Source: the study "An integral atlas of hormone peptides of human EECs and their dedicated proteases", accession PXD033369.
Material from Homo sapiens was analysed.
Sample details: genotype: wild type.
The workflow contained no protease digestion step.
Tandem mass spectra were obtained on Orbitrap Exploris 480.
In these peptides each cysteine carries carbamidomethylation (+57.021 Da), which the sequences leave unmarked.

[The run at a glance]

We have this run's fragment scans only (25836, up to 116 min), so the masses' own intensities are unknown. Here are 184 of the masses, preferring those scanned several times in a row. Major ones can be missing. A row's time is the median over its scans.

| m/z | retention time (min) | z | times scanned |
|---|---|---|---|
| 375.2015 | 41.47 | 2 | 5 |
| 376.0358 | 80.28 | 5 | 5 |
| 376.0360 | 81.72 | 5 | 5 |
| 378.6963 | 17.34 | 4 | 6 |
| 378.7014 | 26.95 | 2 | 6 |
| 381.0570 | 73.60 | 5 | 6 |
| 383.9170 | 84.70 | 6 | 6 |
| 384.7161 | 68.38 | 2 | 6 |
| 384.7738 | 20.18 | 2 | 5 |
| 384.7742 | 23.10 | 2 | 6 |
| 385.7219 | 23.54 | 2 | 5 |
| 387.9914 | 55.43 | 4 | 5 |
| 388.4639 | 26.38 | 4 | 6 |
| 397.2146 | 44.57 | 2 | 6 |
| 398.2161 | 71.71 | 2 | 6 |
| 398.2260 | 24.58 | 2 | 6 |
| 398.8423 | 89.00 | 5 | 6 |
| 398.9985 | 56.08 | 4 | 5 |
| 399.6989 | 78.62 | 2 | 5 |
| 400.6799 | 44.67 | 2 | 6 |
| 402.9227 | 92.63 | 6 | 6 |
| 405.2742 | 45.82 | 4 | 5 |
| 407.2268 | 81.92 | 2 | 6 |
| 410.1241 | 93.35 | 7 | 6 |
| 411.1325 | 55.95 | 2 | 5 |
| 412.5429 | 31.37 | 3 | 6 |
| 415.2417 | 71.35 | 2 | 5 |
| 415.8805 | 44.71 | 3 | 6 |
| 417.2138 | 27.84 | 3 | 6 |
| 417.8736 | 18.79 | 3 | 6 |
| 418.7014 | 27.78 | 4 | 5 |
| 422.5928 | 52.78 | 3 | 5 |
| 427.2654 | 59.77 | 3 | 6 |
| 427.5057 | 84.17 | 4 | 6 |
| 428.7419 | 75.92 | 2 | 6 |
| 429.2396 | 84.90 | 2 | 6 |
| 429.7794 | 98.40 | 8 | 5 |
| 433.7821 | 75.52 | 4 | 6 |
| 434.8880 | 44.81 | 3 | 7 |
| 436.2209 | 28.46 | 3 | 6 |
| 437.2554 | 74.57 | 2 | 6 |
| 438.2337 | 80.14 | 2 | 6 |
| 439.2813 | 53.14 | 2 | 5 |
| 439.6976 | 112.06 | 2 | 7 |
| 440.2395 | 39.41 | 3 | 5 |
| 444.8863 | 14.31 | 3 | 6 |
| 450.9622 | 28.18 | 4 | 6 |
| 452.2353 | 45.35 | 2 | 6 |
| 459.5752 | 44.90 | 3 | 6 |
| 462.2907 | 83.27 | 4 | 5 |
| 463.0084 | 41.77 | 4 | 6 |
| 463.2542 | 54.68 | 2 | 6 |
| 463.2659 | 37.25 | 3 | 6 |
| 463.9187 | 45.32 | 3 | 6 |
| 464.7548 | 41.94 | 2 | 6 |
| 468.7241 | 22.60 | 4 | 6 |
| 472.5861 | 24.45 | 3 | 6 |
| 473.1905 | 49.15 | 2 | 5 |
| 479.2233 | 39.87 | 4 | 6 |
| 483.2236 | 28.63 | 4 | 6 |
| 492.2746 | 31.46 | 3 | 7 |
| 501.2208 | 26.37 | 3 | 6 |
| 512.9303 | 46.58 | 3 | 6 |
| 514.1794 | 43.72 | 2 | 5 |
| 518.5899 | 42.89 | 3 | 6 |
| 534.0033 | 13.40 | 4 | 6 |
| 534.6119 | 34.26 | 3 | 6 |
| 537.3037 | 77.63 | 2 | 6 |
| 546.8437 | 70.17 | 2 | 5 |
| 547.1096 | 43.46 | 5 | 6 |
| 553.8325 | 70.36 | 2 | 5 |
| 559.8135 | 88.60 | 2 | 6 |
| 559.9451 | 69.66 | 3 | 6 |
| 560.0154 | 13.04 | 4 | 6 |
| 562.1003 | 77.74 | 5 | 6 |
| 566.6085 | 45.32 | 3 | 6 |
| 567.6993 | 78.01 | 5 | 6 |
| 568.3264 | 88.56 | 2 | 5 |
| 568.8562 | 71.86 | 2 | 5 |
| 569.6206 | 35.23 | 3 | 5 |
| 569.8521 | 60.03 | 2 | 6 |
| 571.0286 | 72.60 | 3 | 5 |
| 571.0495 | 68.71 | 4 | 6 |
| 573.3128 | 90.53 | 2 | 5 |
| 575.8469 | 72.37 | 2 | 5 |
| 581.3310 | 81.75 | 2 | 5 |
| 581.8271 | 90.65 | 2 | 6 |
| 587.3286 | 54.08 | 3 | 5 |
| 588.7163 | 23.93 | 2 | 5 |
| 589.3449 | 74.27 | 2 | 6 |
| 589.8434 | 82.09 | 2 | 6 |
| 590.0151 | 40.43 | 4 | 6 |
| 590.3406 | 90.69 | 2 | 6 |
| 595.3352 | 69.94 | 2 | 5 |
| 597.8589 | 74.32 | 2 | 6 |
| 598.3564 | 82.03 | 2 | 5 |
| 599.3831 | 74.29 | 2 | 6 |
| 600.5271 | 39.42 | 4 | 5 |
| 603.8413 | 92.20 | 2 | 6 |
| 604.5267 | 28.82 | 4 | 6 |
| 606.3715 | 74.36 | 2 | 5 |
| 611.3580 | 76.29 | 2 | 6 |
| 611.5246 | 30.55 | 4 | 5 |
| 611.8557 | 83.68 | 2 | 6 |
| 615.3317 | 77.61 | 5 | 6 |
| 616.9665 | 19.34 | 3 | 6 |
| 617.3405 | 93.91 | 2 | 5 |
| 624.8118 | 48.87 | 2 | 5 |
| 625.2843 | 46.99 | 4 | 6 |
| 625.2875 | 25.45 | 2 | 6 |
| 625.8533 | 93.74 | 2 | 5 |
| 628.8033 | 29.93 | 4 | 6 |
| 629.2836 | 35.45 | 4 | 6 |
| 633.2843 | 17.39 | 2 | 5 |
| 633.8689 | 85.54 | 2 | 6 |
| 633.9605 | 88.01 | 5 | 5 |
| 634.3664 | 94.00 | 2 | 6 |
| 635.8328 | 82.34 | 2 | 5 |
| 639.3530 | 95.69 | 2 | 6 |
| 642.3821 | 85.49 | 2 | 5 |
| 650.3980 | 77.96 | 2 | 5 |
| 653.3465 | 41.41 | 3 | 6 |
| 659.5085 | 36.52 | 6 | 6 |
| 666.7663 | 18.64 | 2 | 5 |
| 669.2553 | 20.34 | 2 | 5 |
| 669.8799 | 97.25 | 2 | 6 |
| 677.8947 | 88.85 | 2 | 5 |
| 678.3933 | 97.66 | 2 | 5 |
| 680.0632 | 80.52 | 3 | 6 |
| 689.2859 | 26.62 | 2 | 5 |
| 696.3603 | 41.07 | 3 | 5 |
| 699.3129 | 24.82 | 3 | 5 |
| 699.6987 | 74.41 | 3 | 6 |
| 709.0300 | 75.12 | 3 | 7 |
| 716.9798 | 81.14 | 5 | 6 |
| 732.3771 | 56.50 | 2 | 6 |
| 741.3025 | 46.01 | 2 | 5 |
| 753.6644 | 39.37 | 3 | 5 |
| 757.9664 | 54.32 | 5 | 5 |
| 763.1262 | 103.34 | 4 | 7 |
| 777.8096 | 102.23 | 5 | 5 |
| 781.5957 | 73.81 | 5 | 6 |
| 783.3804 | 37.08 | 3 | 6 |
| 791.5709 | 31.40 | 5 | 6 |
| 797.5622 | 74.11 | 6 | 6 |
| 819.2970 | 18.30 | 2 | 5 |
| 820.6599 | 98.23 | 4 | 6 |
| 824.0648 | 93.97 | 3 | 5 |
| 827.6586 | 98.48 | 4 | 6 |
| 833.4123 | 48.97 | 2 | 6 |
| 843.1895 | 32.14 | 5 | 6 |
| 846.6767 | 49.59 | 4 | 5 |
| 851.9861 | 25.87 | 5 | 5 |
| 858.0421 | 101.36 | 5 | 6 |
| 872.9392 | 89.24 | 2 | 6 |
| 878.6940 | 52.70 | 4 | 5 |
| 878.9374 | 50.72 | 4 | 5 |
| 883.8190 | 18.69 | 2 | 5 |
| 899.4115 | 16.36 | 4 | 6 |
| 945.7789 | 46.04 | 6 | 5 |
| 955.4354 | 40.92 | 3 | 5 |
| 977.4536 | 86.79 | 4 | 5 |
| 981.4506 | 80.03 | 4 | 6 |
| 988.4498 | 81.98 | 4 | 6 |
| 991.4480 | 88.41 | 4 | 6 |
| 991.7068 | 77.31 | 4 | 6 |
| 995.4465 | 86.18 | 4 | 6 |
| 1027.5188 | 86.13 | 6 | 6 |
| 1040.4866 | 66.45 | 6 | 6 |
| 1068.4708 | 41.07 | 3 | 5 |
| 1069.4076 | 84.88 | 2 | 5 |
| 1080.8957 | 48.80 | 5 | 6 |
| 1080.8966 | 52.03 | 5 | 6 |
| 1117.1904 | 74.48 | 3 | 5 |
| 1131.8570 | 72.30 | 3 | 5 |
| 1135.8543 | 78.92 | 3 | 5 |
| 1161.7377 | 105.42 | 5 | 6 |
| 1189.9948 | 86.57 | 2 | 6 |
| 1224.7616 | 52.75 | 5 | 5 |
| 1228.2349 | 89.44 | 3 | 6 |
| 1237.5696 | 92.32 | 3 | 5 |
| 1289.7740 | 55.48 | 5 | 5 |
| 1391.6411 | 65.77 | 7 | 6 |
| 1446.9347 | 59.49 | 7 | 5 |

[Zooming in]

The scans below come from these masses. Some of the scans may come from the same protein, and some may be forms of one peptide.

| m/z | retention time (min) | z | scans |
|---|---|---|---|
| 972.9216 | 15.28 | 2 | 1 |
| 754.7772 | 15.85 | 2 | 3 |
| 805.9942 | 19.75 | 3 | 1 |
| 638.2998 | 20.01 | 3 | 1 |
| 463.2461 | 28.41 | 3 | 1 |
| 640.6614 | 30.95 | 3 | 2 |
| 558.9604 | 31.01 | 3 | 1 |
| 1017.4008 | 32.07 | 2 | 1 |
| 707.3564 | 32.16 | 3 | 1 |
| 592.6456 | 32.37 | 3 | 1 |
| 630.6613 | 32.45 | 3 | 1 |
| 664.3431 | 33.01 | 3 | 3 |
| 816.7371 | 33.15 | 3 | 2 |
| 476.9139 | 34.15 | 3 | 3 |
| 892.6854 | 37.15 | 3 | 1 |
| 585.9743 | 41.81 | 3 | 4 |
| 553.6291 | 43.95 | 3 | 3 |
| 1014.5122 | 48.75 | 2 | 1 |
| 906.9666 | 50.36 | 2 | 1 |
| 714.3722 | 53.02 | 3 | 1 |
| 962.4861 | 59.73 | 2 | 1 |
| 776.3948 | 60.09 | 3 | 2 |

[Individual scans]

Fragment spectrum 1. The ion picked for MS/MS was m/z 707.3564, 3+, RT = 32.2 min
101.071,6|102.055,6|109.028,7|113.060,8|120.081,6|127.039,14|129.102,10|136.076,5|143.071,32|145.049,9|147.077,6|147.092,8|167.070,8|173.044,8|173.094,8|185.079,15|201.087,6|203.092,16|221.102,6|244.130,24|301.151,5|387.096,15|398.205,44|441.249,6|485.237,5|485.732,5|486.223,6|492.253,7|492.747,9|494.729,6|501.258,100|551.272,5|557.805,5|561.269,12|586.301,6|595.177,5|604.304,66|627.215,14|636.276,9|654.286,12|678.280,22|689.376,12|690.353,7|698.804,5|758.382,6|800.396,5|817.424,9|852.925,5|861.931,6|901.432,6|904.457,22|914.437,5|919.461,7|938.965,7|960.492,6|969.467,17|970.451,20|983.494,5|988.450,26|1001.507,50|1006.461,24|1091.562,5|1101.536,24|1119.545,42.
Annotated peaks: 147.077 y1; 244.130 y2; 301.151 y3; 398.205 y4; 561.269 y5; 817.424 y7; 904.457 y8; 1001.507 y9; 501.258 y9²⁺; 557.805 y10²⁺; 960.492 y18²⁺; 201.087 b2; 654.286 b6; 1006.461 b10; 1119.545 b11; 861.931 b16²⁺; 938.965 b18²⁺; 800.396 y7-NH3; 983.494 y9-H2O; 492.253 y9-H2O²⁺; 492.747 y9-NH3²⁺; 636.276 b6-H2O; 988.450 b10-H2O; 494.729 b10-H2O²⁺; 1101.536 b11-H2O; 551.272 b11-H2O²⁺; 102.055 a1; 173.094 a2; 441.249 internal PSQK; 101.071 imm. Q; 136.076 imm. Y
Matches:
1. EATNTHPPASLPSQKYPGPQ - 99%
From: Chromogranin-A (CHGA, P10645)

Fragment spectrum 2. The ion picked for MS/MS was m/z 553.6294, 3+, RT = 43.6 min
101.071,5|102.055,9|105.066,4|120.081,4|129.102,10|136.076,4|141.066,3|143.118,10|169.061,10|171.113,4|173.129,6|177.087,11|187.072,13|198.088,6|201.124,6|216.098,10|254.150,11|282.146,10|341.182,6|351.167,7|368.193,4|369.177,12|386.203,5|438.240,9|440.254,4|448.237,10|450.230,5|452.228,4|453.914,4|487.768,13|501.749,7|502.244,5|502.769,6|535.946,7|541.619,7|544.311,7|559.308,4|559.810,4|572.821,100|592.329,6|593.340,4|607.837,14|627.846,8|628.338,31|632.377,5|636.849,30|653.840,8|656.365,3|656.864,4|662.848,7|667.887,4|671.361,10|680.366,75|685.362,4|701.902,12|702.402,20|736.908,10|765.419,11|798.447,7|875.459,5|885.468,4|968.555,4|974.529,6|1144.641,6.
Annotated peaks: 177.087 y2; 875.459 y8; 974.529 y9; 487.768 y9²⁺; 544.311 y10²⁺; 1144.641 y11; 572.821 y11²⁺; 636.849 y12²⁺; 680.366 y13²⁺; 453.914 y13³⁺; 736.908 y14²⁺; 765.419 y15²⁺; 187.072 b2; 627.846 y12-H2O²⁺; 628.338 y12-NH3²⁺; 671.361 y13-H2O²⁺; 169.061 b2-H2O; 282.146 b3-H2O; 369.177 b4-H2O; 102.055 a1; 143.118 internal GL-CO; 171.113 internal GL; 173.129 internal LS-CO; 198.088 internal SQ-H2O; 201.124 internal LS; 216.098 internal SQ; 386.203 internal GLSQ; 101.071 imm. Q
Matches:
1. EGLSQGLVDREKGLSA - 99%
From: Chromogranin-A (CHGA, P10645)

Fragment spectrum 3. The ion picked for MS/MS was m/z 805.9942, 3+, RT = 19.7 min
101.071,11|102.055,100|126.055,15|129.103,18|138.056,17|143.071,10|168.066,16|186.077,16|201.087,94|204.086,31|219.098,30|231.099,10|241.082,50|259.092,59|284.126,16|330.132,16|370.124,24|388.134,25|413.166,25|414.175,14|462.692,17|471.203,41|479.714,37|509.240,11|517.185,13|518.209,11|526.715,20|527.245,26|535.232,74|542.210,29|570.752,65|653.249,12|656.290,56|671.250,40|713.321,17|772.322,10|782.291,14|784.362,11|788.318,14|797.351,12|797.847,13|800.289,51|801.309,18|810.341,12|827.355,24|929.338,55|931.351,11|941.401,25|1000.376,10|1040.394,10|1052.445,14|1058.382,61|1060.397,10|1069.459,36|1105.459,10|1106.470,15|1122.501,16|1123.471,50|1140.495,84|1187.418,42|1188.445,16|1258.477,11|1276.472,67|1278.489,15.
Annotated peaks: 219.098 y2; 1276.472 y11; 241.082 b2; 527.245 b5; 656.290 b6; 827.355 b8; 941.401 b9; 471.203 b9²⁺; 1069.459 b10; 535.232 b10²⁺; 1140.495 b11; 570.752 b11²⁺; 201.087 y2-H2O; 330.132 y3-H2O; 509.240 b5-H2O; 462.692 b9-NH3²⁺; 526.715 b10-NH3²⁺; 1123.471 b11-NH3; 231.099 internal EE-CO; 259.092 internal EE; 284.126 internal PGE; 370.124 internal EEE-H2O; 388.134 internal EEE; 413.166 internal PGEE; 414.175 internal GNNQ; 542.210 internal PGEEE; 671.250 internal PGEEEE; 101.071 imm. Q; 102.055 imm. E
Matches:
1. (-17.03)-QESKAEGNNQAPGEEEEEEEEA - 90%
From: Chromogranin-A (CHGA, P10645)

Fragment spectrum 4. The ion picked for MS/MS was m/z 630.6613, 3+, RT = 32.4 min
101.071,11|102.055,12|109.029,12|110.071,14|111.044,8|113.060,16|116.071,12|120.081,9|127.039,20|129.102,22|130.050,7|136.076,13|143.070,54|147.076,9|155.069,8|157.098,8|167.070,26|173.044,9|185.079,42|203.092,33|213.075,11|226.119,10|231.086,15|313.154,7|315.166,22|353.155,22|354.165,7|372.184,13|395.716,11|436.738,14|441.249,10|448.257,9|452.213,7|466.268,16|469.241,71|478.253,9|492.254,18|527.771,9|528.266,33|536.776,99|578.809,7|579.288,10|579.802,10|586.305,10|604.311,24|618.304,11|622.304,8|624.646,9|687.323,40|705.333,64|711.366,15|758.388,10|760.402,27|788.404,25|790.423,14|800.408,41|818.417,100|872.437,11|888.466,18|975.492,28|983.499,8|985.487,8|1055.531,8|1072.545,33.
Annotated peaks: 315.166 y3; 372.184 y4; 469.241 y5; 760.402 y7; 888.466 y8; 975.492 y9; 1072.545 y10; 536.776 y10²⁺; 353.155 b3; 618.304 b6; 705.333 b7; 818.417 b8; 711.366 b13²⁺; 788.404 b15²⁺; 452.213 y5-NH3; 1055.531 y10-NH3; 527.771 y10-H2O²⁺; 528.266 y10-NH3²⁺; 687.323 b7-H2O; 800.408 b8-H2O; 985.487 b10-NH3; 790.423 a8; 624.646 precursor-H2O³⁺; 226.119 internal PQ; 313.154 internal PSQ; 441.249 internal PSQK; 466.268 internal PPASL; 604.311 internal PSQKY; 101.071 imm. Q; 110.071 imm. H; 136.076 imm. Y
Matches:
1. NTHPPASLPSQKYPGPQA - 99%
From: Chromogranin-A (CHGA, P10645)

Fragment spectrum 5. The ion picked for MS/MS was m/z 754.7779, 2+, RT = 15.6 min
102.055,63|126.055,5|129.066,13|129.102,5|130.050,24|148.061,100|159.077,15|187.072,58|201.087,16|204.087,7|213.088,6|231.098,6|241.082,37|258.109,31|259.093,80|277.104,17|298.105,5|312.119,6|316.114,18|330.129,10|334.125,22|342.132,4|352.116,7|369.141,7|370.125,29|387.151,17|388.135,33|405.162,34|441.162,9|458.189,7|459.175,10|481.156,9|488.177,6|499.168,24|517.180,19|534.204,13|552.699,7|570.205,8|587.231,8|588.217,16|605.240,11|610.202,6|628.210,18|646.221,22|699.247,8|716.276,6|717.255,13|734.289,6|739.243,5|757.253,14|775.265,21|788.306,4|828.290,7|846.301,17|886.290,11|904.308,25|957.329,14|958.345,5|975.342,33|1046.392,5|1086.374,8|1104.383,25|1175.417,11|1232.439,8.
Annotated peaks: 148.061 y1; 277.104 y2; 334.125 y3; 405.162 y4; 534.204 y5; 605.240 y6; 734.289 y7; 259.093 b2; 388.135 b3; 517.180 b4; 646.221 b5; 775.265 b6; 904.308 b7; 975.342 b8; 1104.383 b9; 1175.417 b10; 1232.439 b11; 130.050 y1-H2O; 316.114 y3-H2O; 387.151 y4-H2O; 587.231 y6-H2O; 716.276 y7-H2O; 241.082 b2-H2O; 370.125 b3-H2O; 499.168 b4-H2O; 628.210 b5-H2O; 757.253 b6-H2O; 886.290 b7-H2O; 957.329 b8-H2O; 1086.374 b9-H2O; 102.055 a1; 231.098 a2; 129.066 internal AG; 159.077 internal GE-CO; 187.072 internal GE; 201.087 internal EA; 258.109 internal EAG; 312.119 internal EEA-H2O; 330.129 internal EEA; 459.175 internal EEEA
Matches:
1. EEEEEEEAEAGEE - 99%
From: Chromogranin-A (CHGA, P10645)

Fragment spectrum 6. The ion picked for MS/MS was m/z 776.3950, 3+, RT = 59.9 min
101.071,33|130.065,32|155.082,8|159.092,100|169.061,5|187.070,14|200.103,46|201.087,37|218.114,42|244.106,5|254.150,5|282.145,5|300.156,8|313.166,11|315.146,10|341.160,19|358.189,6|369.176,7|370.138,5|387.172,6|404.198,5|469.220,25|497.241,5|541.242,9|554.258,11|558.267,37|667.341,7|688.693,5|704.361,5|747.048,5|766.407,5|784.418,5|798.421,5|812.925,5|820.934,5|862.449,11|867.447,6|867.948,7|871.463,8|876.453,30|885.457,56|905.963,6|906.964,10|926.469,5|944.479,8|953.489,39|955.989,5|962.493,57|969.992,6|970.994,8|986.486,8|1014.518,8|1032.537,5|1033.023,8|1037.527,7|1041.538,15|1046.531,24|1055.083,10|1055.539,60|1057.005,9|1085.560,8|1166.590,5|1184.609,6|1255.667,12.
Against scan 2, the neutral mass is about 668.30 Da heavier. Shared peaks include scan 2's b2. Shifted by that mass, divided by the ion's charge: scan 2's y11²⁺ to 906.964 (y17²⁺ here), y12²⁺ to 970.994 (y18²⁺ here), y13²⁺ to 1014.518 (y19²⁺ here).
Annotated peaks: 218.114 y2; 404.198 y3; 558.267 y5; 906.964 y17²⁺; 970.994 y18²⁺; 1014.518 y19²⁺; 187.070 b2; 300.156 b3; 784.418 b8; 1055.539 b10; 1184.609 b11; 820.934 b16²⁺; 885.457 b17²⁺; 962.493 b19²⁺; 200.103 y2-H2O; 201.087 y2-NH3; 387.172 y3-NH3; 541.242 y5-NH3; 169.061 b2-H2O; 282.145 b3-H2O; 369.176 b4-H2O; 497.241 b5-H2O; 554.258 b6-H2O; 667.341 b7-H2O; 766.407 b8-H2O; 1037.527 b10-H2O; 1166.590 b11-H2O; 876.453 b17-H2O²⁺; 953.489 b19-H2O²⁺; 1046.531 b20-H2O²⁺; 155.082 internal PG; 244.106 internal GW; 315.146 internal WQ; 341.160 internal PGW; 469.220 internal PGWQ; 101.071 imm. Q; 159.092 imm. W
Matches:
1. EGLSQGLVDREKGLSAEPGWQA - 99%
From: Chromogranin-A (CHGA, P10645)

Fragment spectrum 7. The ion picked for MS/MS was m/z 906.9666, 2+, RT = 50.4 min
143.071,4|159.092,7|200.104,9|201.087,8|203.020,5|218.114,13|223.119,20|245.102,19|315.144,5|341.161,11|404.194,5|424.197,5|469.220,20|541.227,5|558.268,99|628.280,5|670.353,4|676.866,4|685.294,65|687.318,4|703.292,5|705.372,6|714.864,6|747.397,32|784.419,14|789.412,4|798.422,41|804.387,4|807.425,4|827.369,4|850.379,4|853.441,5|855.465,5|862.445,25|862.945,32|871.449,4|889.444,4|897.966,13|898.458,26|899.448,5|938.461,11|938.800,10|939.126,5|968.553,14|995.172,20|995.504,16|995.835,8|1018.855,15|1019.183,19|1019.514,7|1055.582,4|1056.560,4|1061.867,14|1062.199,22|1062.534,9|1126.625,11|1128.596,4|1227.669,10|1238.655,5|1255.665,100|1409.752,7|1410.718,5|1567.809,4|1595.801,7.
Against scan 6, this peptide measures about 514.24 Da lighter. Shared peaks include scan 6's y2, y3 and y5. Shifted by that mass, divided by the ion's charge: that scan's b11 to 670.353 (b6 here), b19²⁺ to 705.372 (b14²⁺ here).
Annotated peaks: 218.114 y2; 404.194 y3; 558.268 y5; 687.318 y6; 714.864 y13²⁺; 670.353 b6; 855.465 b8; 968.553 b9; 1055.582 b10; 1126.625 b11; 1255.665 b12; 676.866 b13²⁺; 1409.752 b14; 705.372 b14²⁺; 1595.801 b15; 798.422 b15²⁺; 862.445 b16²⁺; 200.104 y2-H2O; 201.087 y2-NH3; 827.369 y8-H2O; 1410.718 y13-H2O; 1238.655 b12-NH3; 789.412 b15-H2O²⁺; 853.441 b16-H2O²⁺; 1227.669 a12; 897.966 precursor-H2O²⁺; 898.458 precursor-NH3²⁺; 315.144 internal WQ; 341.161 internal PGW; 469.220 internal PGWQ; 159.092 imm. W; 862.945 b16²⁺ iso1
Matches:
1. GLVDREKGLSAEPGWQA - 99%
From: Chromogranin-A (CHGA, P10645)

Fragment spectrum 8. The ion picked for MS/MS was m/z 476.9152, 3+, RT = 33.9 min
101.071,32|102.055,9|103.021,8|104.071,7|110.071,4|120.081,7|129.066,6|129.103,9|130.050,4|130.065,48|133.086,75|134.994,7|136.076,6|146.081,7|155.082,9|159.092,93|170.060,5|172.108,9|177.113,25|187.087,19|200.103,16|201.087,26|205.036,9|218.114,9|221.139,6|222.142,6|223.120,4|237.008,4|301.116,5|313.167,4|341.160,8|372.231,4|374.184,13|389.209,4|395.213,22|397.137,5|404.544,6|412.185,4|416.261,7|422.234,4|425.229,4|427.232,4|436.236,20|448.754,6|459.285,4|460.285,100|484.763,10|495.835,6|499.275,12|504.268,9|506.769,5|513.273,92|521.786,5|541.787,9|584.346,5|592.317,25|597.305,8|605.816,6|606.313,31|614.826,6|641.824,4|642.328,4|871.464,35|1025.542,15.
Compared with scan 7, the neutral mass is about 384.19 Da lighter. The peaks in common include scan 7's y2. Shifted by that mass, divided by the ion's charge: scan 7's b12 to 871.464 (b8 here), b13²⁺ to 484.763 (b9²⁺ here), b14 to 1025.542 (b10 here), b14²⁺ to 513.273 (b10²⁺ here), b15²⁺ to 606.313 (b11²⁺ here).
Annotated peaks: 218.114 y2; 871.464 b8; 436.236 b8²⁺; 484.763 b9²⁺; 1025.542 b10; 513.273 b10²⁺; 606.313 b11²⁺; 200.103 y2-H2O; 201.087 y2-NH3; 427.232 b8-H2O²⁺; 504.268 b10-H2O²⁺; 597.305 b11-H2O²⁺; 341.160 internal PGW; 101.071 imm. Q; 102.055 imm. E; 159.092 imm. W
Matches:
1. REKGLSAEPGWQA - 90%
From: Chromogranin-A (CHGA, P10645)

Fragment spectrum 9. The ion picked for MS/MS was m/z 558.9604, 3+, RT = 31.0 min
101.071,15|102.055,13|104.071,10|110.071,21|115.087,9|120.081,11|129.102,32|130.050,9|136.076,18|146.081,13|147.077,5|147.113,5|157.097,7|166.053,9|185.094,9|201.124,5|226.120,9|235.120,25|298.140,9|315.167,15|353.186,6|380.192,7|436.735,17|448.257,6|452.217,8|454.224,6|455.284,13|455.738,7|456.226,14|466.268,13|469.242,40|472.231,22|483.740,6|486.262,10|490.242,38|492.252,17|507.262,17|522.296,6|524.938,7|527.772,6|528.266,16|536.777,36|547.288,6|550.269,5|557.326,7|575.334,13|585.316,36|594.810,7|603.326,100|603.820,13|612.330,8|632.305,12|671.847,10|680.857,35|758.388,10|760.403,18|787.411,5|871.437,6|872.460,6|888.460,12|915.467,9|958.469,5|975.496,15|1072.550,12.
Relative to scan 4, this peptide measures about 215.10 Da lighter. The peaks in common include scan 4's y3, y5, y7, y8, y9, y10 and y10²⁺. Moved by the same mass, divided by the ion's charge: scan 4's b7 to 490.242 (b5 here), b8 to 603.326 (b6 here), b13²⁺ to 603.820 (b11²⁺ here), b15²⁺ to 680.857 (b13²⁺ here).
Annotated peaks: 315.167 y3; 469.242 y5; 632.305 y6; 760.403 y7; 888.460 y8; 975.496 y9; 1072.550 y10; 536.777 y10²⁺; 235.120 b2; 490.242 b5; 603.326 b6; 787.411 b8; 915.467 b9; 603.820 b11²⁺; 680.857 b13²⁺; 298.140 y3-NH3; 452.217 y5-NH3; 871.437 y8-NH3; 958.469 y9-NH3; 527.772 y10-H2O²⁺; 528.266 y10-NH3²⁺; 472.231 b5-H2O; 585.316 b6-H2O; 594.810 b11-H2O²⁺; 671.847 b13-H2O²⁺; 575.334 a6; 157.097 internal PS-CO; 185.094 internal PS; 201.124 internal SL; 226.120 internal PQ; 380.192 internal PGPQ; 466.268 internal PPASL; 101.071 imm. Q; 110.071 imm. H; 136.076 imm. Y
Matches:
1. HPPASLPSQKYPGPQA - 99%
From: Chromogranin-A (CHGA, P10645)

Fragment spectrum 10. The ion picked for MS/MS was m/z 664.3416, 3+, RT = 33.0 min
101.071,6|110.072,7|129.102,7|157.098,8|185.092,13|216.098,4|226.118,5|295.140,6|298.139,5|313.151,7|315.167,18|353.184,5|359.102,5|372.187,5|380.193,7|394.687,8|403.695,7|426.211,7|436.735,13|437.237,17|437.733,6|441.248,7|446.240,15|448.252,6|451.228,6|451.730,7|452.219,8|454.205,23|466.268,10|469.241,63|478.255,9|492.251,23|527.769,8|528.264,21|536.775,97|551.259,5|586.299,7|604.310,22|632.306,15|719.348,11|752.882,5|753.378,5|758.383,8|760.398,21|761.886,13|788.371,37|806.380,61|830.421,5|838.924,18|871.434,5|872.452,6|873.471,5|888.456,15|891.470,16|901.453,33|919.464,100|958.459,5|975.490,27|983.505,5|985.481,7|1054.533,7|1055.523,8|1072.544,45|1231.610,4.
Against scan 4, this peptide measures about 101.04 Da heavier. Recurring here: that scan's y3, y4, y5, y7, y8, y9, y10 and y10²⁺. Shifted by that mass, divided by the ion's charge: scan 4's b3 to 454.205 (b4 here), b6 to 719.348 (b7 here), b7 to 806.380 (b8 here), b8 to 919.464 (b9 here), b13²⁺ to 761.886 (b14²⁺ here).
Annotated peaks: 315.167 y3; 372.187 y4; 469.241 y5; 632.306 y6; 760.398 y7; 888.456 y8; 975.490 y9; 1072.544 y10; 536.775 y10²⁺; 216.098 b2; 454.205 b4; 551.259 b5; 719.348 b7; 806.380 b8; 403.695 b8²⁺; 919.464 b9; 1231.610 b12; 761.886 b14²⁺; 838.924 b16²⁺; 298.139 y3-NH3; 452.219 y5-NH3; 871.434 y8-NH3; 958.459 y9-NH3; 1054.533 y10-H2O; 1055.523 y10-NH3; 527.769 y10-H2O²⁺; 528.264 y10-NH3²⁺; 788.371 b8-H2O; 394.687 b8-H2O²⁺; 901.453 b9-H2O; 451.228 b9-H2O²⁺; 752.882 b14-H2O²⁺; 753.378 b14-NH3²⁺; 426.211 a4; 891.470 a9; 157.098 internal PS-CO; 185.092 internal PS; 226.118 internal PQ; 295.140 internal PSQ-H2O; 313.151 internal PSQ; 353.184 internal PPAS; 380.193 internal PGPQ; 441.248 internal PSQK; 446.240 internal KYPG; 466.268 internal PPASL; 604.310 internal PSQKY; 101.071 imm. Q; 110.072 imm. H
Matches:
1. TNTHPPASLPSQKYPGPQA - 99%
From: Chromogranin-A (CHGA, P10645)

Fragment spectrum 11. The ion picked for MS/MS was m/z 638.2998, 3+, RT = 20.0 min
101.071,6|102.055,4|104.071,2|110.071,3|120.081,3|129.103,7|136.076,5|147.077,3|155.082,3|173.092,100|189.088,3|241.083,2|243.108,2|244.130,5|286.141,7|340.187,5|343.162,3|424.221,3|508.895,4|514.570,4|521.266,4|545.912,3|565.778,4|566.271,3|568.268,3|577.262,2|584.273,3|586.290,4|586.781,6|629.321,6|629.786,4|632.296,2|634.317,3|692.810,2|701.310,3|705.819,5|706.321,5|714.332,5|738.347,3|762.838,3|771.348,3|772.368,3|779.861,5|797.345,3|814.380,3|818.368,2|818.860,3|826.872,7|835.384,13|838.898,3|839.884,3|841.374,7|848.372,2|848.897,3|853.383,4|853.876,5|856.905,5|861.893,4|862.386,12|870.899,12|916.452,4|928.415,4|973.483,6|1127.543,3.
Annotated peaks: 173.092 y2; 244.130 y3; 340.187 b3; 584.273 b5; 841.374 b7; 928.415 b8; 1127.543 b10; 714.332 b13²⁺; 771.348 b14²⁺; 835.384 b15²⁺; 870.899 b16²⁺; 155.082 y2-H2O; 566.271 b5-H2O; 705.819 b13-NH3²⁺; 762.838 b14-NH3²⁺; 826.872 b15-NH3²⁺; 861.893 b16-H2O²⁺; 862.386 b16-NH3²⁺; 632.296 precursor-H2O³⁺; 243.108 internal NQ; 101.071 imm. Q; 102.055 imm. E; 706.321 b13-NH3²⁺ iso1
Matches:
1. LPEPM(+15.99)QESKAEGNNQAPG - 99%
From: Chromogranin-A (CHGA, P10645)

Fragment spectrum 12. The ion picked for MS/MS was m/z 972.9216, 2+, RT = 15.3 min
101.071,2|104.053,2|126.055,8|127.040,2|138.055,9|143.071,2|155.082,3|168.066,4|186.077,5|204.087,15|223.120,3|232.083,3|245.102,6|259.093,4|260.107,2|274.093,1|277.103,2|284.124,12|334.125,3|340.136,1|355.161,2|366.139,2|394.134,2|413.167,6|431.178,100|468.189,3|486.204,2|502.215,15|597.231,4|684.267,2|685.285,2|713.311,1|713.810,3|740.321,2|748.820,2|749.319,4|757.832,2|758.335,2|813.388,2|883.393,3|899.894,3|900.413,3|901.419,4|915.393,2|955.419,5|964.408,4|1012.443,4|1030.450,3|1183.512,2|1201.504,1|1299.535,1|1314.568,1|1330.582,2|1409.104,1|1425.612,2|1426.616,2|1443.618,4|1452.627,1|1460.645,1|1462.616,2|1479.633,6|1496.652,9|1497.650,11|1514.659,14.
Annotated peaks: 277.103 y2; 334.125 y3; 431.178 y4; 502.215 y5; 915.393 y9; 1330.582 y13; 486.204 b4; 901.419 b8; 1030.450 b9; 1201.504 b11; 1443.618 b13; 1514.659 b14; 757.832 b14²⁺; 259.093 y2-H2O; 413.167 y4-H2O; 899.894 y17-NH3²⁺; 340.136 b3-H2O; 468.189 b4-H2O; 597.231 b5-H2O; 684.267 b6-H2O; 883.393 b8-H2O; 1012.443 b9-H2O; 1183.512 b11-H2O; 1425.612 b13-H2O; 713.311 b13-H2O²⁺; 1496.652 b14-H2O; 748.820 b14-H2O²⁺; 749.319 b14-NH3²⁺; 964.408 precursor-NH3²⁺; 155.082 internal PG; 260.107 internal MQ; 284.124 internal PGE; 355.161 internal APGE; 101.071 imm. Q; 104.053 imm. M; 758.335 b14²⁺ iso1; 1426.616 b13-H2O iso1; 1497.650 b14-H2O iso1
Matches:
1. EPMQESKAEGNNQAPGEE - 99%
From: Chromogranin-A (CHGA, P10645)

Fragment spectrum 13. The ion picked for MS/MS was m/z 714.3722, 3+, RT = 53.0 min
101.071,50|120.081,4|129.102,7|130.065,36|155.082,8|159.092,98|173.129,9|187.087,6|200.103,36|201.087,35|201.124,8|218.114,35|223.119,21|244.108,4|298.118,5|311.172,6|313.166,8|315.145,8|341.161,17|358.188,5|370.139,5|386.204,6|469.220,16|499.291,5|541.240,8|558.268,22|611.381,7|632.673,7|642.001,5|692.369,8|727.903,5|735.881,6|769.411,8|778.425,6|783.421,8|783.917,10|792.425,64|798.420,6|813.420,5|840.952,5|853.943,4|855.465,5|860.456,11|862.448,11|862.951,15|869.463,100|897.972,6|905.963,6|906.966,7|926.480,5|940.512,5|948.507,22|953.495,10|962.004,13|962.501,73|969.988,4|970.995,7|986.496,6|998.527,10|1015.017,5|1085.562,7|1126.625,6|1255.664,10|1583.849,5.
Relative to scan 6, the neutral mass is about 186.07 Da lighter. The peaks in common include scan 6's y2, y5, y17²⁺ and y18²⁺. Moved by the same mass, divided by the ion's charge: that scan's b11 to 998.527 (b9 here), b16²⁺ to 727.903 (b14²⁺ here), b17²⁺ to 792.425 (b15²⁺ here), b19²⁺ to 869.463 (b17²⁺ here).
Annotated peaks: 218.114 y2; 558.268 y5; 906.966 y17²⁺; 970.995 y18²⁺; 201.124 b2; 386.204 b4; 499.291 b5; 998.527 b9; 1126.625 b10; 727.903 b14²⁺; 1583.849 b15; 792.425 b15²⁺; 840.952 b16²⁺; 869.463 b17²⁺; 962.501 b18²⁺; 200.103 y2-H2O; 201.087 y2-NH3; 541.240 y5-NH3; 311.172 b3-H2O; 783.421 b15-H2O²⁺; 783.917 b15-NH3²⁺; 860.456 b17-H2O²⁺; 953.495 b18-H2O²⁺; 173.129 a2; 155.082 internal PG; 244.108 internal GW; 315.145 internal WQ; 341.161 internal PGW; 469.220 internal PGWQ; 101.071 imm. Q; 159.092 imm. W
Matches:
1. LSQGLVDREKGLSAEPGWQA - 99%
From: Chromogranin-A (CHGA, P10645)

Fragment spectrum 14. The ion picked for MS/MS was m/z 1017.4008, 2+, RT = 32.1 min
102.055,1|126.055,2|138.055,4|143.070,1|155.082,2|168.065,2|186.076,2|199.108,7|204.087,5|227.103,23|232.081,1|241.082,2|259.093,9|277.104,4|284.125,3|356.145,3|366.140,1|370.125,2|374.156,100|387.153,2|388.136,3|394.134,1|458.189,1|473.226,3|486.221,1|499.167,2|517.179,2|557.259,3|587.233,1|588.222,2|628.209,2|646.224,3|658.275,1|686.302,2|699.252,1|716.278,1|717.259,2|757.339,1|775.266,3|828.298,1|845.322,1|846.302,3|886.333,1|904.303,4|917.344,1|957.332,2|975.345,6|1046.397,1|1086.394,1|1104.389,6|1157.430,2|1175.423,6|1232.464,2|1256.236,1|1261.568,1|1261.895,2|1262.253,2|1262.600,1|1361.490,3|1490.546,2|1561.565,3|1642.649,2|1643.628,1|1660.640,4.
Compared with scan 5, this peptide measures about 525.25 Da heavier. Recurring here: scan 5's b4, b5, b6, b7, b8, b9, b10 and y2.
Annotated peaks: 277.104 y2; 374.156 y3; 473.226 y4; 259.093 b2; 388.136 b3; 517.179 b4; 646.224 b5; 775.266 b6; 904.303 b7; 975.345 b8; 1104.389 b9; 1175.423 b10; 1361.490 b12; 1490.546 b13; 1561.565 b14; 1660.640 b15; 356.145 y3-H2O; 241.082 b2-H2O; 370.125 b3-H2O; 499.167 b4-H2O; 628.209 b5-H2O; 957.332 b8-H2O; 102.055 a1; 199.108 internal PE-CO; 227.103 internal PE; 387.153 internal EAGE
Matches:
1. EEEEEEEAEAGEEAVPEE - 99%
From: Chromogranin-A (CHGA, P10645)

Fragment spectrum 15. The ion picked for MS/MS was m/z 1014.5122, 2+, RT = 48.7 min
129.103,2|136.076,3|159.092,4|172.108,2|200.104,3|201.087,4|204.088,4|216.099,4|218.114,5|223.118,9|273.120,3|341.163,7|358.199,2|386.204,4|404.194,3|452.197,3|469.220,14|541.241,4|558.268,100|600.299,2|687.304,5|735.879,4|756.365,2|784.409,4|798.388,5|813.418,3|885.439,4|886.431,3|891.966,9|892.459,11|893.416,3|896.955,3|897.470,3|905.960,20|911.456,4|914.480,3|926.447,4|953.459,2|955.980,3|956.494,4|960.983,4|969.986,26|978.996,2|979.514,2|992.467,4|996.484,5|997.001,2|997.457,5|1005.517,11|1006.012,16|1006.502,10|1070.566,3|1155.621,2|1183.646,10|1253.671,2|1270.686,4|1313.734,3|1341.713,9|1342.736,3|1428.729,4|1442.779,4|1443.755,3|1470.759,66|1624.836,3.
Relative to scan 13, this peptide measures about 113.08 Da lighter. Recurring here: that scan's y2 and y5. Moved by the same mass, divided by the ion's charge: that scan's b4 to 273.120 (b3 here), b5 to 386.204 (b4 here), b9 to 885.439 (b8 here), b15 to 1470.759 (b14 here), b15²⁺ to 735.879 (b14²⁺ here).
Annotated peaks: 218.114 y2; 404.194 y3; 558.268 y5; 687.304 y6; 1428.729 y13; 216.099 b2; 273.120 b3; 386.204 b4; 600.299 b6; 885.439 b8; 1070.566 b10; 1183.646 b11; 1270.686 b12; 1341.713 b13; 1470.759 b14; 735.879 b14²⁺; 784.409 b15²⁺; 1624.836 b16; 905.960 b17²⁺; 969.986 b18²⁺; 200.104 y2-H2O; 201.087 y2-NH3; 541.241 y5-NH3; 896.955 b17-H2O²⁺; 960.983 b18-H2O²⁺; 1005.517 precursor-H2O²⁺; 341.163 internal PGW; 469.220 internal PGWQ; 159.092 imm. W; 1006.012 precursor-H2O²⁺ iso1
Matches:
1. SQGLVDREKGLSAEPGWQA - 99%
From: Chromogranin-A (CHGA, P10645)

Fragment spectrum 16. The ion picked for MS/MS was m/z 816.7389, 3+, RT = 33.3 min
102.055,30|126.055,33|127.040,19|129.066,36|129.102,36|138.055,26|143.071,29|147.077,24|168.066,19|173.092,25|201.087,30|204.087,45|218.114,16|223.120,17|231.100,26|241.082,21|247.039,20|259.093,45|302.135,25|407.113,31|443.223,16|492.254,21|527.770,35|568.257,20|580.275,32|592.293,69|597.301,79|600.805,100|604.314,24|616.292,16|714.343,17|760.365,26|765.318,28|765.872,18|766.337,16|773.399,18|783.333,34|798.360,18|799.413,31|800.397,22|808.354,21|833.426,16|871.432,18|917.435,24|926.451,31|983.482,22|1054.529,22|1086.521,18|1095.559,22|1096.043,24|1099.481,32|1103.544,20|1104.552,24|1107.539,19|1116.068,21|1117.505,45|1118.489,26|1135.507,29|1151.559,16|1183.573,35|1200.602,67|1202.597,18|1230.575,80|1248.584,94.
Annotated peaks: 147.077 y1; 218.114 y2; 443.223 y4; 597.301 y6; 760.365 y7; 1103.544 y10; 1200.602 y11; 600.805 y11²⁺; 1095.559 y21²⁺; 259.093 b2; 783.333 b7; 1135.507 b11; 568.257 b11²⁺; 1248.584 b12; 926.451 b17²⁺; 1151.559 b22²⁺; 129.066 y1-H2O; 580.275 y6-NH3; 871.432 y8-NH3; 1086.521 y10-NH3; 1183.573 y11-NH3; 592.293 y11-NH3²⁺; 241.082 b2-H2O; 765.318 b7-H2O; 1117.505 b11-H2O; 1118.489 b11-NH3; 1230.575 b12-H2O; 917.435 b17-H2O²⁺; 1107.539 b21-NH3²⁺; 102.055 a1; 231.100 a2; 302.135 a3; 173.092 internal AT; 201.087 internal EA; 604.314 internal PSQKY; 1104.552 y10 iso1
Matches:
1. EEATNTHPPASLPSQKYPGPQAE-(-0.98) - 90%
From: Chromogranin-A (CHGA, P10645)

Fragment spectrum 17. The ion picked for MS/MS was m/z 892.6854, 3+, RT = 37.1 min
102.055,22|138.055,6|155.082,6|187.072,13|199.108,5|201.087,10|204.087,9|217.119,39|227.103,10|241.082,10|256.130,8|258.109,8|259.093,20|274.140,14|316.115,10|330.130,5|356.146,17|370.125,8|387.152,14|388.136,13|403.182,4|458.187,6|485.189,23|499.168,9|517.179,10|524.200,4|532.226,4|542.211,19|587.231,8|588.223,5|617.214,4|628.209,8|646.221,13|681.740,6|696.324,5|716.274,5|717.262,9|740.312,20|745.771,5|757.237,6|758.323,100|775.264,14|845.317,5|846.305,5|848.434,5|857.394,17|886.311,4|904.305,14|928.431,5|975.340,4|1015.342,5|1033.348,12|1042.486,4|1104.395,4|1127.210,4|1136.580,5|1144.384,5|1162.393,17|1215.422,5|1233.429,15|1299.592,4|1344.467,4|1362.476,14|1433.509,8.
Against scan 14, the neutral mass is about 642.25 Da heavier. Recurring here: scan 14's b2, b3, b4, b5, b6 and b7.
Annotated peaks: 217.119 y2; 274.140 y3; 403.182 y4; 532.226 y5; 758.323 y7; 857.394 y8; 928.431 y9; 259.093 b2; 388.136 b3; 517.179 b4; 646.221 b5; 775.264 b6; 904.305 b7; 1033.348 b8; 1162.393 b9; 1233.429 b10; 1362.476 b11; 1433.509 b12; 199.108 y2-H2O; 256.130 y3-H2O; 740.312 y7-H2O; 241.082 b2-H2O; 370.125 b3-H2O; 499.168 b4-H2O; 628.209 b5-H2O; 1015.342 b8-H2O; 1144.384 b9-H2O; 1215.422 b10-H2O; 1344.467 b11-H2O; 102.055 a1; 155.082 internal GP; 187.072 internal GE; 201.087 internal EA; 227.103 internal PE; 258.109 internal EAG; 316.115 internal GEE; 330.130 internal EEA; 356.146 internal PEE; 387.152 internal EAGE; 485.189 internal PEEE; 542.211 internal PEEEG
Matches:
1. EEEEEEEEEAEAGEEAVPEEEGPT - 99%
From: Chromogranin-A (CHGA, P10645)

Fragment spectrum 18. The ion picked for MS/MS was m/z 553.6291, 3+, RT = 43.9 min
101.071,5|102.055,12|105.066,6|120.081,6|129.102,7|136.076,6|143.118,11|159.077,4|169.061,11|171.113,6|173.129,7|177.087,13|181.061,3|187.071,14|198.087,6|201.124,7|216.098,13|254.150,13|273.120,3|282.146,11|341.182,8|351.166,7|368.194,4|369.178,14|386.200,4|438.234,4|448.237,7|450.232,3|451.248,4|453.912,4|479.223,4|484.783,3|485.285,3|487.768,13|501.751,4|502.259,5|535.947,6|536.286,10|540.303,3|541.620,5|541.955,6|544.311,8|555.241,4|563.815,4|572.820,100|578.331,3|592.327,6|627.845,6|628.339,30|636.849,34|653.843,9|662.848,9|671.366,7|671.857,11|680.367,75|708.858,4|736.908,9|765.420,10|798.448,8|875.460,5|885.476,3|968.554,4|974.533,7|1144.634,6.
The same precursor as scan 2 and at about the same time. Recurring here: scan 2's y10²⁺, y11, y11²⁺, y12²⁺, y13²⁺, y13³⁺, y14²⁺ and y15²⁺.
Annotated peaks: 177.087 y2; 875.460 y8; 438.234 y8²⁺; 974.533 y9; 487.768 y9²⁺; 544.311 y10²⁺; 1144.634 y11; 572.820 y11²⁺; 636.849 y12²⁺; 680.367 y13²⁺; 453.912 y13³⁺; 736.908 y14²⁺; 765.420 y15²⁺; 187.071 b2; 563.815 y11-H2O²⁺; 627.845 y12-H2O²⁺; 628.339 y12-NH3²⁺; 671.366 y13-H2O²⁺; 671.857 y13-NH3²⁺; 169.061 b2-H2O; 282.146 b3-H2O; 369.178 b4-H2O; 555.241 b6-NH3; 102.055 a1; 159.077 a2; 143.118 internal GL-CO; 171.113 internal GL; 173.129 internal LS-CO; 198.087 internal SQ-H2O; 201.124 internal LS; 216.098 internal SQ; 273.120 internal SQG; 101.071 imm. Q
Matches:
1. EGLSQGLVDREKGLSA - 99%
From: Chromogranin-A (CHGA, P10645)

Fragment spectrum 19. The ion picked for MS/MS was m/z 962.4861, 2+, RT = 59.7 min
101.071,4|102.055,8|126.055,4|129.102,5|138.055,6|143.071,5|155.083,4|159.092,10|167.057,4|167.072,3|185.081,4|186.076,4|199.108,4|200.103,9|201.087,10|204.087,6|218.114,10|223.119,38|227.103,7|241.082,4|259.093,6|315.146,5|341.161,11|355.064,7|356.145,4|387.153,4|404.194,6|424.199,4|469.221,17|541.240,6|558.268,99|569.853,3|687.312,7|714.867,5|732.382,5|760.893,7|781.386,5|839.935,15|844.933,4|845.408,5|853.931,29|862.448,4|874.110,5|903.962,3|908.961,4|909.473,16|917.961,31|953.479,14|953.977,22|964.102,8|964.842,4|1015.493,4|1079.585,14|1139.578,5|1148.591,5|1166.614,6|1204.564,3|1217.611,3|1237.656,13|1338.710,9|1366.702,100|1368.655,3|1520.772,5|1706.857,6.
Against scan 15, this peptide measures about 104.05 Da lighter. Recurring here: scan 15's y2, y3, y5 and y6. Moved by the same mass: scan 15's b8 to 781.386 (b7 here), b11 to 1079.585 (b10 here), b12 to 1166.614 (b11 here), b13 to 1237.656 (b12 here), b14 to 1366.702 (b13 here).
Annotated peaks: 218.114 y2; 404.194 y3; 558.268 y5; 687.312 y6; 1015.493 y10; 714.867 y13²⁺; 781.386 b7; 909.473 b8; 1079.585 b10; 1166.614 b11; 1237.656 b12; 1366.702 b13; 732.382 b14²⁺; 1520.772 b15; 760.893 b15²⁺; 1706.857 b16; 853.931 b16²⁺; 917.961 b17²⁺; 200.103 y2-H2O; 201.087 y2-NH3; 541.240 y5-NH3; 844.933 b16-H2O²⁺; 908.961 b17-H2O²⁺; 1338.710 a13; 953.479 precursor-H2O²⁺; 953.977 precursor-NH3²⁺; 155.083 internal PG; 199.108 internal EP-CO; 227.103 internal EP; 315.146 internal WQ; 341.161 internal PGW; 469.221 internal PGWQ; 101.071 imm. Q; 102.055 imm. E; 159.092 imm. W
Matches:
1. (-17.03)-QGLVDREKGLSAEPGWQA - 99%
From: Chromogranin-A (CHGA, P10645)

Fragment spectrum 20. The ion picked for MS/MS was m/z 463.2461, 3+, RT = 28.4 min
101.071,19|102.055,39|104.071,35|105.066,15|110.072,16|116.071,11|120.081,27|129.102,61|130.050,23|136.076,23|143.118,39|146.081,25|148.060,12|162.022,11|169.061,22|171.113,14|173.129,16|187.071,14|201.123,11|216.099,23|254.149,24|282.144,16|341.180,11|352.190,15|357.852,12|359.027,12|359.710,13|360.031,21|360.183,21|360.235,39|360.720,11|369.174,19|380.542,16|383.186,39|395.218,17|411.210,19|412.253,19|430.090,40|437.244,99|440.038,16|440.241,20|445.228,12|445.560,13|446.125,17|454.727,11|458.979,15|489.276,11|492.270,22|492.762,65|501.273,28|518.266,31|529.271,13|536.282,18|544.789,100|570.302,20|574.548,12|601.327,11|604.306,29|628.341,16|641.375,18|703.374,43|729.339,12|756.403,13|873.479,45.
Against scan 18, the neutral mass is about 271.15 Da lighter. The peaks in common include that scan's b2. Shifted by that mass, divided by the ion's charge: that scan's y8 to 604.306 (y5 here), y9 to 703.374 (y6 here), y9²⁺ to 352.190 (y6²⁺ here), y11 to 873.479 (y8 here), y11²⁺ to 437.244 (y8²⁺ here).
Annotated peaks: 489.276 y4; 604.306 y5; 703.374 y6; 352.190 y6²⁺; 873.479 y8; 437.244 y8²⁺; 501.273 y9²⁺; 544.789 y10²⁺; 601.327 y11²⁺; 187.071 b2; 492.270 y9-H2O²⁺; 492.762 y9-NH3²⁺; 169.061 b2-H2O; 282.144 b3-H2O; 369.174 b4-H2O; 102.055 a1; 529.271 internal DREK; 101.071 imm. Q
Matches:
1. EGLSQGLVDREKG - 99%
From: Chromogranin-A (CHGA, P10645)

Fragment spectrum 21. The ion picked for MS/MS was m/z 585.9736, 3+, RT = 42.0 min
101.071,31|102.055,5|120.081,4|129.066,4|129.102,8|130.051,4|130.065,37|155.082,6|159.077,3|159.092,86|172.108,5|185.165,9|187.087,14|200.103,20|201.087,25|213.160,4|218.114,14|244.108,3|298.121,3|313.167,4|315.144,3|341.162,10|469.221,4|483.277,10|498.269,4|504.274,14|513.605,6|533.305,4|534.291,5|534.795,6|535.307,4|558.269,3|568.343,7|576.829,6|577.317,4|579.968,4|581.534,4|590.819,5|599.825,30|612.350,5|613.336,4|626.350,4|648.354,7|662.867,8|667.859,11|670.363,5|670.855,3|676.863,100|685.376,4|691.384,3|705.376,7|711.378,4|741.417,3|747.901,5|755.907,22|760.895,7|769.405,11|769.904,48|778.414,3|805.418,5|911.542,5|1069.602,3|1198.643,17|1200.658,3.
Compared with scan 7, this peptide measures about 57.02 Da lighter. The peaks in common include scan 7's y2 and y5. Moved by the same mass, divided by the ion's charge: scan 7's b6 to 613.336 (b5 here), b9 to 911.542 (b8 here), b11 to 1069.602 (b10 here), b12 to 1198.643 (b11 here), b13²⁺ to 648.354 (b12²⁺ here).
Annotated peaks: 218.114 y2; 558.269 y5; 213.160 b2; 613.336 b5; 911.542 b8; 1069.602 b10; 535.307 b10²⁺; 1198.643 b11; 599.825 b11²⁺; 648.354 b12²⁺; 676.863 b13²⁺; 769.904 b14²⁺; 200.103 y2-H2O; 201.087 y2-NH3; 590.819 b11-H2O²⁺; 667.859 b13-H2O²⁺; 760.895 b14-H2O²⁺; 185.165 a2; 579.968 precursor-H2O³⁺; 155.082 internal PG; 159.077 internal SA; 244.108 internal GW; 315.144 internal WQ; 341.162 internal PGW; 469.221 internal PGWQ; 101.071 imm. Q; 102.055 imm. E; 159.092 imm. W
Matches:
1. LVDREKGLSAEPGWQA - 99%
From: Chromogranin-A (CHGA, P10645)

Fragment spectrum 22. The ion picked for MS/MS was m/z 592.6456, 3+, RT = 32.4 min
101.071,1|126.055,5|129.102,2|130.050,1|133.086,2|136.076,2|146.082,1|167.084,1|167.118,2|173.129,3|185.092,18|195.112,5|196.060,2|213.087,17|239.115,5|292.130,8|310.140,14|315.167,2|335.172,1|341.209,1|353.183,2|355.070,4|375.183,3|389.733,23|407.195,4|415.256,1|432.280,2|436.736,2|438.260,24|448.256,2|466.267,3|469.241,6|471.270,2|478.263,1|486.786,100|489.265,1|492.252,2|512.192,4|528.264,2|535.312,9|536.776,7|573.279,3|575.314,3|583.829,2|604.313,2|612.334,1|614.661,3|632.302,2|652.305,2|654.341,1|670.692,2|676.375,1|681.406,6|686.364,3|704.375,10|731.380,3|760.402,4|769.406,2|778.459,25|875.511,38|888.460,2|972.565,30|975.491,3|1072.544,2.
Against scan 9, the neutral mass is about 101.06 Da heavier. The peaks in common include scan 9's y3, y5, y6, y7, y9, y10 and y10²⁺. Shifted by that mass, divided by the ion's charge: that scan's b6 to 704.375 (b7 here), b8 to 888.460 (b9 here), b11²⁺ to 654.341 (b12²⁺ here), b13²⁺ to 731.380 (b14²⁺ here).
Annotated peaks: 315.167 y3; 469.241 y5; 632.302 y6; 760.402 y7; 975.491 y9; 1072.544 y10; 536.776 y10²⁺; 769.406 y15²⁺; 239.115 b2; 704.375 b7; 888.460 b9; 654.341 b12²⁺; 731.380 b14²⁺; 528.264 y10-NH3²⁺; 573.279 b6-H2O; 686.364 b7-H2O; 676.375 a7; 101.071 imm. Q; 136.076 imm. Y
Matches:
1. THPPASLPSQKYPGPQA - 90%
From: Chromogranin-A (CHGA, P10645)

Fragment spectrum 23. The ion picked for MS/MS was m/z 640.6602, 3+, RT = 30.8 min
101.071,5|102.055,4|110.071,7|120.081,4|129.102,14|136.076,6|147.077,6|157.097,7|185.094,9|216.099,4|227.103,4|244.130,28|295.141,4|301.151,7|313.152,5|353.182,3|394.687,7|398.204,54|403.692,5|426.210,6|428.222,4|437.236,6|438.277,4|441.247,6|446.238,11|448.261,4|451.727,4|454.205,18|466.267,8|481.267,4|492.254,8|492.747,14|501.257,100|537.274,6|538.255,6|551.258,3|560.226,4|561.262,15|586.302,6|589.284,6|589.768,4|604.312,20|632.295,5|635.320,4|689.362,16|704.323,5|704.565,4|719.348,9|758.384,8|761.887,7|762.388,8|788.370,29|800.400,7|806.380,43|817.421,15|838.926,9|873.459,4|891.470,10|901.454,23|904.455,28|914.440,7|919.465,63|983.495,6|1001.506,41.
Compared with scan 10, this peptide measures about 71.04 Da lighter. The peaks in common include that scan's b4, b5, b7, b8, b8²⁺, b9, b14²⁺ and b16²⁺. Moved by the same mass: scan 10's y3 to 244.130 (y2 here), y4 to 301.151 (y3 here), y5 to 398.204 (y4 here), y6 to 561.262 (y5 here), y7 to 689.362 (y6 here).
Annotated peaks: 147.077 y1; 244.130 y2; 301.151 y3; 398.204 y4; 561.262 y5; 689.362 y6; 817.421 y7; 904.455 y8; 1001.506 y9; 501.257 y9²⁺; 216.099 b2; 454.205 b4; 551.258 b5; 719.348 b7; 806.380 b8; 403.692 b8²⁺; 919.465 b9; 761.887 b14²⁺; 838.926 b16²⁺; 227.103 y2-NH3; 800.400 y7-NH3; 983.495 y9-H2O; 492.254 y9-H2O²⁺; 492.747 y9-NH3²⁺; 788.370 b8-H2O; 394.687 b8-H2O²⁺; 901.454 b9-H2O; 451.727 b9-NH3²⁺; 426.210 a4; 891.470 a9; 157.097 internal PS-CO; 185.094 internal PS; 295.141 internal PSQ-H2O; 313.152 internal PSQ; 353.182 internal PPAS; 441.247 internal PSQK; 446.238 internal KYPG; 466.267 internal PPASL; 604.312 internal PSQKY; 101.071 imm. Q; 110.071 imm. H; 136.076 imm. Y; 762.388 b14²⁺ iso1
Matches:
1. TNTHPPASLPSQKYPGPQ - 99%
From: Chromogranin-A (CHGA, P10645)

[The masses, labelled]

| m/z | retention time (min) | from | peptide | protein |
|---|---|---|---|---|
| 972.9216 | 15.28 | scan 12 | EPMQESKAEGNNQAPGEE | CHGA |
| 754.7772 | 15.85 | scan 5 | EEEEEEEAEAGEE | CHGA |
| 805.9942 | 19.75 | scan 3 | (-17.03)-QESKAEGNNQAPGEEEEEEEEA | CHGA |
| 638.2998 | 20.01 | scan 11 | LPEPM(+15.99)QESKAEGNNQAPG | CHGA |
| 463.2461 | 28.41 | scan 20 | EGLSQGLVDREKG | CHGA |
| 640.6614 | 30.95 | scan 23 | TNTHPPASLPSQKYPGPQ | CHGA |
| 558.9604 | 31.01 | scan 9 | HPPASLPSQKYPGPQA | CHGA |
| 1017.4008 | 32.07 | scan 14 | EEEEEEEAEAGEEAVPEE | CHGA |
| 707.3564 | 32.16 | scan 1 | EATNTHPPASLPSQKYPGPQ | CHGA |
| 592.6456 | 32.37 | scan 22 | THPPASLPSQKYPGPQA | CHGA |
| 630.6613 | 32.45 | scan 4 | NTHPPASLPSQKYPGPQA | CHGA |
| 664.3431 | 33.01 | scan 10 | TNTHPPASLPSQKYPGPQA | CHGA |
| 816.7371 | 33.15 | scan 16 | EEATNTHPPASLPSQKYPGPQAE-(-0.98) | CHGA |
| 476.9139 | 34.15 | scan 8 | REKGLSAEPGWQA | CHGA |
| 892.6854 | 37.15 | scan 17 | EEEEEEEEEAEAGEEAVPEEEGPT | CHGA |
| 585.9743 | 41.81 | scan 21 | LVDREKGLSAEPGWQA | CHGA |
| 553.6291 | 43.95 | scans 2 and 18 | EGLSQGLVDREKGLSA | CHGA |
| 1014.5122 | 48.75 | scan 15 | SQGLVDREKGLSAEPGWQA | CHGA |
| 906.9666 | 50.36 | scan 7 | GLVDREKGLSAEPGWQA | CHGA |
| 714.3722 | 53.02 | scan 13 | LSQGLVDREKGLSAEPGWQA | CHGA |
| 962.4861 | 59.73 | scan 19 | (-17.03)-QGLVDREKGLSAEPGWQA | CHGA |
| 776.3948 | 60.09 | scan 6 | EGLSQGLVDREKGLSAEPGWQA | CHGA |

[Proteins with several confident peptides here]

- Scans 1, 2, 3, 4, 5, 6, 7, 8, 9, 10, 11, 12, 13, 14, 15, 16, 17, 18, 19, 20, 21, 22 and 23: 22 peptides of Chromogranin-A (CHGA, P10645). These scans cover residues 154-200, 204-225 and 228-251 of its 457 residues.